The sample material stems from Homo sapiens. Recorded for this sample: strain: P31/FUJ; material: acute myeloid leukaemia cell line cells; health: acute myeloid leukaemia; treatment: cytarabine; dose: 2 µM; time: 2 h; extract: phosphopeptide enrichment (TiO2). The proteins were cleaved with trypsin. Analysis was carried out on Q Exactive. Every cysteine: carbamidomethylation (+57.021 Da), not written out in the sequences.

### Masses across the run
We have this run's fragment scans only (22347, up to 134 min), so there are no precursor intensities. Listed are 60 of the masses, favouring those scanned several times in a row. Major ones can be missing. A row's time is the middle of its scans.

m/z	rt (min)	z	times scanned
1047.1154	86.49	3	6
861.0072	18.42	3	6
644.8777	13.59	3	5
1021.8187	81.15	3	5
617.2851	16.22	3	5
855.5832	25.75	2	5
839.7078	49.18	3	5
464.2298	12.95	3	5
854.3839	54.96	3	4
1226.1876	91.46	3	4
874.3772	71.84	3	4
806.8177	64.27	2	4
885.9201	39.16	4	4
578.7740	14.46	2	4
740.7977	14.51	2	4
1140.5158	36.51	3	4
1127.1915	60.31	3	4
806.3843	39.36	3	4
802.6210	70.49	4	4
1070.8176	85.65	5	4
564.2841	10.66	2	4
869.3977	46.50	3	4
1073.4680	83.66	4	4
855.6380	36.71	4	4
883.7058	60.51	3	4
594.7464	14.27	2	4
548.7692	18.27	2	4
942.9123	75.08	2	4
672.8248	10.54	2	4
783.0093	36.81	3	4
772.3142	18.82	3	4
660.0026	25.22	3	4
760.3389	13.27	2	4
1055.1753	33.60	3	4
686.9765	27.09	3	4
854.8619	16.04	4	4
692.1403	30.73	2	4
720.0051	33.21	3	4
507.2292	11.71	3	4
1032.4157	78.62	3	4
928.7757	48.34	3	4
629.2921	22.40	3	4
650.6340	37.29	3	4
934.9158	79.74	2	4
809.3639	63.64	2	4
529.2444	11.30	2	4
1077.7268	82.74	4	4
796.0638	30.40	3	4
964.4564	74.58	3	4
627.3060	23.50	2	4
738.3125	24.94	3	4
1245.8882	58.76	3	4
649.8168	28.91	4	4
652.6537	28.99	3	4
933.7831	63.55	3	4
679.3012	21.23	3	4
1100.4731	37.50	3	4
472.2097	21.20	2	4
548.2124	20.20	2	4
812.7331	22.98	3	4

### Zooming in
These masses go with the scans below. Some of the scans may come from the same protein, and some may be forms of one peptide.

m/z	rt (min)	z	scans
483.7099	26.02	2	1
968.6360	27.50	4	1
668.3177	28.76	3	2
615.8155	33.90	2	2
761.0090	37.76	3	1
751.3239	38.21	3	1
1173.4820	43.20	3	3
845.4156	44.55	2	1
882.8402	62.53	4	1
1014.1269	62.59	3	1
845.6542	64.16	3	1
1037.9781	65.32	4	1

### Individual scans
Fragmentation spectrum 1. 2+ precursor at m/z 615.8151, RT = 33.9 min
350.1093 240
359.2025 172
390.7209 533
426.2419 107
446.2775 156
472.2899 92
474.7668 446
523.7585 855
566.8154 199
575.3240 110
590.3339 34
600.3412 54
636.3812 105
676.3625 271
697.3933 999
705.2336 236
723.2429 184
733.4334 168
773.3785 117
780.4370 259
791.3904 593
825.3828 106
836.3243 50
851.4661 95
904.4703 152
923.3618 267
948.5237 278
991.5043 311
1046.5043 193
Fragment matches: 350.1093: internal-PAT(ph), 359.2025: y3, 390.7209: y7-98^2, 426.2419: y8-98^2, 472.2899: y4, 474.7668: y9-98^2, 523.7585: y9^2, 600.3412: y5, 697.3933: y6, 780.4370: y7-98, 851.4661: y8-98, 948.5237: y9-98, 1046.5043: y9
Peptide candidates:
1. ALPAT(ph)PQLPSR, very high, 99%
Source protein: WAS/WASL-interacting protein family member 1 (WIPF1, O43516)

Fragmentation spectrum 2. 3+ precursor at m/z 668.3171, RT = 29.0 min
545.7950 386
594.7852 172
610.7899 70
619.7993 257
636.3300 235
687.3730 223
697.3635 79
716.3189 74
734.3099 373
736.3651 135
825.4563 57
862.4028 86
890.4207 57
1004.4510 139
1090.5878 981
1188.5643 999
Fragment matches: 545.7950: y11-98^2, 594.7852: y11^2, 636.3300: y6-98, 687.3730: y14-98^2, 734.3099: y6, 736.3651: y14^2, 862.4028: y7, 1090.5878: y11-98, 1188.5643: y11
Peptide candidates:
1. SLDSEPSVPSAAKPPS(ph)PEK, high, 90%
Source protein: Pogo transposable element with ZNF domain (POGZ, Q7Z3K3)

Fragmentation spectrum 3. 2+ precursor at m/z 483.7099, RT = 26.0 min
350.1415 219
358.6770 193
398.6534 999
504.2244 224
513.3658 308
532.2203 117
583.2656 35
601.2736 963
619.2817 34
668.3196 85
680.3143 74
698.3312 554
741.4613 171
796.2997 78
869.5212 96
Fragment matches: 398.6534: y6^2, 504.2244: y4-98, 532.2203: b5, 601.2736: y5-98, 698.3312: y6-98, 796.2997: y6
Peptide candidates:
1. GLPPS(ph)MER, high, 90%
Source protein: RNA-binding motif protein, X chromosome (RBMX, P38159)

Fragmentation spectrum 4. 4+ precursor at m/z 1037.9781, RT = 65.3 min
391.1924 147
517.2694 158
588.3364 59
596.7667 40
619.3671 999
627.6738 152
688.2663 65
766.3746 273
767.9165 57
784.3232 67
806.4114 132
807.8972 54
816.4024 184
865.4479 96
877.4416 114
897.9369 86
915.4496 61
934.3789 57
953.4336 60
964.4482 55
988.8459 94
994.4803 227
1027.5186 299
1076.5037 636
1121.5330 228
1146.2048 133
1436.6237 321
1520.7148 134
Fragment matches: 619.3671: y5, 807.8972: y14-17^2, 816.4024: y14^2, 897.9369: y15^2, 1027.5186: y18-98^2, 1076.5037: y18^2
Peptide candidates:
1. LQFQVPEGLCASS(ph)PTLTSPMEYPSPVNSLHT(ph)PPLHR isolated at M+1, very low, 10%
2. LQFQVPEGLCASS(ph)PTLTSPMEYPS(ph)PVNSLHTPPLHR isolated at M+1, very low, 10%
3. LQFQVPEGLCASSPTLTS(ph)PMEYPSPVNSLHT(ph)PPLHR isolated at M+1, very low, 5%
4. LQFQVPEGLCASSPTLTS(ph)PMEYPS(ph)PVNSLHTPPLHR isolated at M+1, very low, 5%
Source protein: Protein-tyrosine kinase 2-beta (PTK2B, Q14289), if the peptide is right

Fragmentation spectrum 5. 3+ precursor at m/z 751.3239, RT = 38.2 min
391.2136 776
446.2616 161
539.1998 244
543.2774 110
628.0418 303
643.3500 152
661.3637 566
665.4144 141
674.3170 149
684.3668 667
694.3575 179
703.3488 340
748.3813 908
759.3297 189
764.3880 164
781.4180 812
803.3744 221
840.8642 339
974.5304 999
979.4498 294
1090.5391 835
Fragment matches: 391.2136: y7^2, 684.3668: y6, 764.3880: y7-17, 781.4180: y7, 803.3744: y16^2
Peptide candidates:
1. S(ph)PTPPSSAGLGS(ph)NSAPPIPDSR, very low, 10%
2. S(ph)PTPPSSAGLGSNS(ph)APPIPDSR, very low, 10%
3. S(ph)PT(ph)PPSSAGLGSNSAPPIPDSR, very low, 10%
4. SPT(ph)PPSSAGLGS(ph)NSAPPIPDSR, very low, 5%
Source protein: Calcium homeostasis endoplasmic reticulum protein (CHERP, Q8IWX8), if the peptide is right

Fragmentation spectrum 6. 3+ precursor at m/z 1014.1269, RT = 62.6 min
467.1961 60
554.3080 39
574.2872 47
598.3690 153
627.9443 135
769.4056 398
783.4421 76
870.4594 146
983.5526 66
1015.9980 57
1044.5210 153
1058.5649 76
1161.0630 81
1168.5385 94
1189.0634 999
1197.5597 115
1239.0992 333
Fragment matches: 467.1961: b4, 769.4056: y7, 870.4594: y8, 983.5526: y9, 1015.9980: y17^2, 1044.5210: y18^2, 1189.0634: y21-98^2
Peptide candidates:
1. ATFM(ox)VGS(ph)YGPRPEEYEFLTPVEEAPK, high, 85%
Source protein: Rho GDP-dissociation inhibitor 2 (ARHGDIB, P52566)

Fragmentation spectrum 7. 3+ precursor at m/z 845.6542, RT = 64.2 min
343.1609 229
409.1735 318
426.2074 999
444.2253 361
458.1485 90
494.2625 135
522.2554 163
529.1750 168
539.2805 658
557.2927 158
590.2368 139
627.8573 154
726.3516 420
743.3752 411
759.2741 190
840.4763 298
Fragment matches: 343.1609: b3, 539.2805: b5-18, 557.2927: b5, 590.2368: y6, 726.3516: b6-17, 743.3752: b6, 759.2741: y8-17
Peptide candidates:
1. DNLTLWTSDS(ph)AGEECDAAEGAEN, very low, 30%
2. DNLTLWTS(ph)DSAGEECDAAEGAEN, very low, 25%
Source protein: 14-3-3 protein theta (YWHAQ, P27348), if the peptide is right

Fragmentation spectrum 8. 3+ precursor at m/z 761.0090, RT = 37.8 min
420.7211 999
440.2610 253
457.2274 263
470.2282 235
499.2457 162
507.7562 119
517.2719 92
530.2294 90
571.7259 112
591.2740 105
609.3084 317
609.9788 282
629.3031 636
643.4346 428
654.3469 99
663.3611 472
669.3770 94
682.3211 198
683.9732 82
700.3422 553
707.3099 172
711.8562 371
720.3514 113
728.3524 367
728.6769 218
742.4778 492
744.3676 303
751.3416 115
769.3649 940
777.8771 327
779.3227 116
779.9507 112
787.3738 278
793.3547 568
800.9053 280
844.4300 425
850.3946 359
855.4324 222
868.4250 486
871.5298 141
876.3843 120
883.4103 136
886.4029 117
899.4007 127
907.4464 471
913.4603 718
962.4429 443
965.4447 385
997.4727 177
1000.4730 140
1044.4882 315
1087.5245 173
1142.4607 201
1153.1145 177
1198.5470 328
Fragment matches: none
Peptide candidates: no reliable match

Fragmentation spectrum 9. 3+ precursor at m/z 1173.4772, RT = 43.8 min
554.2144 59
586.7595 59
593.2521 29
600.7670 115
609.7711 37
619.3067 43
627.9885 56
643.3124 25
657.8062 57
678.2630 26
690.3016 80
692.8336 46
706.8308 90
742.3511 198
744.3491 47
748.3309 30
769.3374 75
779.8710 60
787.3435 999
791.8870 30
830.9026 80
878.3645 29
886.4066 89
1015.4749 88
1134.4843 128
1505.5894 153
Fragment matches: 593.2521: y5, 690.3016: y6, 769.3374: b7-18, 787.3435: y7, 886.4066: y8
Peptide candidates:
1. AVSDWIDEQEKGSSEQAES(ph)DNMDVPPEDDSK isolated at M+1, very low, 20%
2. AVSDWIDEQEKGSS(ph)EQAESDNMDVPPEDDSK isolated at M+1, very low, 10%
3. AVSDWIDEQEKGS(ph)SEQAESDNMDVPPEDDSK isolated at M+1, very low, 10%
4. AVS(ph)DWIDEQEKGSSEQAESDNMDVPPEDDSK isolated at M+1, very low, 10%
Source protein: Interleukin enhancer-binding factor 3 (ILF3, Q12906), if the peptide is right

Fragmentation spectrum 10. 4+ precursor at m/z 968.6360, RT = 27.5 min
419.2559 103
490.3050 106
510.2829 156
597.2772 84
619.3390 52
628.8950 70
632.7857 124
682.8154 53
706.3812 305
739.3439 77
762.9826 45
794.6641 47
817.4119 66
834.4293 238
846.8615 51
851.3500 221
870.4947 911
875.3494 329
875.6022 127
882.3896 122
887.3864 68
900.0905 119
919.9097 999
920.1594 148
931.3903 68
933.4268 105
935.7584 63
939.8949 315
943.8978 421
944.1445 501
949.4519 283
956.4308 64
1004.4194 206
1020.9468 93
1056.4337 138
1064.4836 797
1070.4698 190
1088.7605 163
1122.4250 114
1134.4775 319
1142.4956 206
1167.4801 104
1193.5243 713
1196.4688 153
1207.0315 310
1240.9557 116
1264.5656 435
Fragment matches: 419.2559: y4, 490.3050: y5, 510.2829: b4, 597.2772: y11^2, 619.3390: y6, 632.7857: y12^2, 706.3812: y7, 817.4119: y8-17, 834.4293: y8, 875.3494: y16-17^2, 882.3896: b15-98^2, 931.3903: b15^2, 939.8949: b16-98^2, 944.1445: parent-98^4, 949.4519: y9, 1004.4194: b17-98^2, 1064.4836: y10, 1070.4698: b9, 1193.5243: y11, 1264.5656: y12
Peptide candidates:
1. FKPHPSNMMS(ph)KLS(ph)SEDEEEDEAEDDQSEASGKK, very low, 20%
2. FKPHPSNMMS(ph)KLSS(ph)EDEEEDEAEDDQSEASGKK, very low, 15%
3. FKPHPS(ph)NMMSKLS(ph)SEDEEEDEAEDDQSEASGKK, very low, 15%
4. FKPHPSNMMSKLS(ph)S(ph)EDEEEDEAEDDQSEASGKK, very low, 15%
Source protein: Neuroguidin (NGDN, Q8NEJ9), if the peptide is right

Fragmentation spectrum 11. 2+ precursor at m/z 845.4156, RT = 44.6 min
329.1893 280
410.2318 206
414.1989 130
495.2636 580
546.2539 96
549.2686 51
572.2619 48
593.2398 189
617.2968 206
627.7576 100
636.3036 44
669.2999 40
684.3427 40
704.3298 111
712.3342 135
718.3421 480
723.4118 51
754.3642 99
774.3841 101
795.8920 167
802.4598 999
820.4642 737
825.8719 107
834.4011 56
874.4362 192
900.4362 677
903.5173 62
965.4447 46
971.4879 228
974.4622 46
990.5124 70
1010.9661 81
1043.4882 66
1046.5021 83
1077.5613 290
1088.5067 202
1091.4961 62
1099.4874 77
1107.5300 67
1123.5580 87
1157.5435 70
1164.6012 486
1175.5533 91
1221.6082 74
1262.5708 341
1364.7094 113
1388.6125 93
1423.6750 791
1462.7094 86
Fragment matches: 329.1893: y3, 410.2318: b4-18, 495.2636: y5-98, 593.2398: y5, 669.2999: internal-PPLPS(ph)P, 802.4598: y8-98, 900.4362: y8, 903.5173: y9-98, 990.5124: y10-98, 1077.5613: y11-98, 1088.5067: y10, 1157.5435: y11-18, 1164.6012: y12-98, 1175.5533: y11, 1262.5708: y12, 1364.7094: y14-98, 1462.7094: y14
Peptide candidates:
1. NLSLSSSTPPLPS(ph)PGR, very high, 99%
Source protein: WAS/WASL-interacting protein family member 1 (WIPF1, O43516)

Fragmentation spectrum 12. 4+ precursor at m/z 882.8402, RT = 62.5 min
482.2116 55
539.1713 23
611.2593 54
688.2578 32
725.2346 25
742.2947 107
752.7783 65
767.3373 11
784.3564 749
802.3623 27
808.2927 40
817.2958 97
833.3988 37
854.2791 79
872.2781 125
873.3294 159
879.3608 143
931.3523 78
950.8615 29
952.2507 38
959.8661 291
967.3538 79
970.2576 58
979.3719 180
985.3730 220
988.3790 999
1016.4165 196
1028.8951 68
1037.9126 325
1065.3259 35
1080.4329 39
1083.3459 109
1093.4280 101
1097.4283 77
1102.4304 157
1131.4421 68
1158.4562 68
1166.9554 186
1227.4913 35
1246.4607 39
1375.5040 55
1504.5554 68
Fragment matches: 482.2116: y3, 611.2593: y4, 688.2578: y10^2, 742.2947: y5, 752.7783: y11^2, 808.2927: y12-18^2, 817.2958: y12^2, 872.2781: b8-98, 879.3608: y6, 931.3523: y14^2, 950.8615: y15-18^2, 952.2507: b8-18, 959.8661: y15^2, 970.2576: b8, 979.3719: y16-18^2, 985.3730: b9-98, 988.3790: y16^2, 1016.4165: y7, 1028.8951: y17-18^2, 1037.9126: y17^2, 1065.3259: b9-18, 1083.3459: b9, 1093.4280: y18-18^2, 1102.4304: y18^2, 1131.4421: y8, 1158.4562: y19-17^2, 1166.9554: y19^2, 1227.4913: b11-98, 1246.4607: y9, 1375.5040: y10, 1504.5554: y11
Peptide candidates:
1. EDNS(ph)EGEEILEEVGGDLEEEDDHHMEFCR, very high, 99%
Source protein: Chromodomain-helicase-DNA-binding protein 4 (CHD4, Q14839)

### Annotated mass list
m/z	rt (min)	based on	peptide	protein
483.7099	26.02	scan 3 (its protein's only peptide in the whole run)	GLPPS(ph)MER	RBMX (rests on one peptide)
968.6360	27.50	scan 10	FKPHPSNMMS(ph)KLS(ph)SEDEEEDEAEDDQSEASGKK (only a guess)	NGDN, if the peptide is right
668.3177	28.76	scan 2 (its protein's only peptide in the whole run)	SLDSEPSVPSAAKPPS(ph)PEK	POGZ (rests on one peptide)
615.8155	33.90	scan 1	ALPAT(ph)PQLPSR	WIPF1
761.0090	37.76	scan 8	unlabelled	-
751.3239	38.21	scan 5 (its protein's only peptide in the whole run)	S(ph)PTPPSSAGLGS(ph)NSAPPIPDSR (only a guess)	CHERP, if the peptide is right (rests on one peptide)
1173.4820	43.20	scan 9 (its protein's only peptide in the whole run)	AVSDWIDEQEKGSSEQAES(ph)DNMDVPPEDDSK isolated at M+1 (only a guess)	ILF3, if the peptide is right (rests on one peptide)
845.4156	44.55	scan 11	NLSLSSSTPPLPS(ph)PGR	WIPF1
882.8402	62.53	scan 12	EDNS(ph)EGEEILEEVGGDLEEEDDHHMEFCR	CHD4
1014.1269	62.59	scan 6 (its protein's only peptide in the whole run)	ATFM(ox)VGS(ph)YGPRPEEYEFLTPVEEAPK	ARHGDIB (rests on one peptide)
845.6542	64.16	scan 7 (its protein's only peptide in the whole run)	DNLTLWTSDS(ph)AGEECDAAEGAEN (only a guess)	YWHAQ, if the peptide is right (rests on one peptide)
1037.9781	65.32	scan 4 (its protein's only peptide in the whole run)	LQFQVPEGLCASS(ph)PTLTSPMEYPSPVNSLHT(ph)PPLHR isolated at M+1 (only a guess)	PTK2B, if the peptide is right (rests on one peptide)

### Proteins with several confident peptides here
- Scans 1 and 11: 2 peptides of WAS/WASL-interacting protein family member 1 (WIPF1, O43516). These scans cover residues 338-353 and 394-404 of its 503 residues.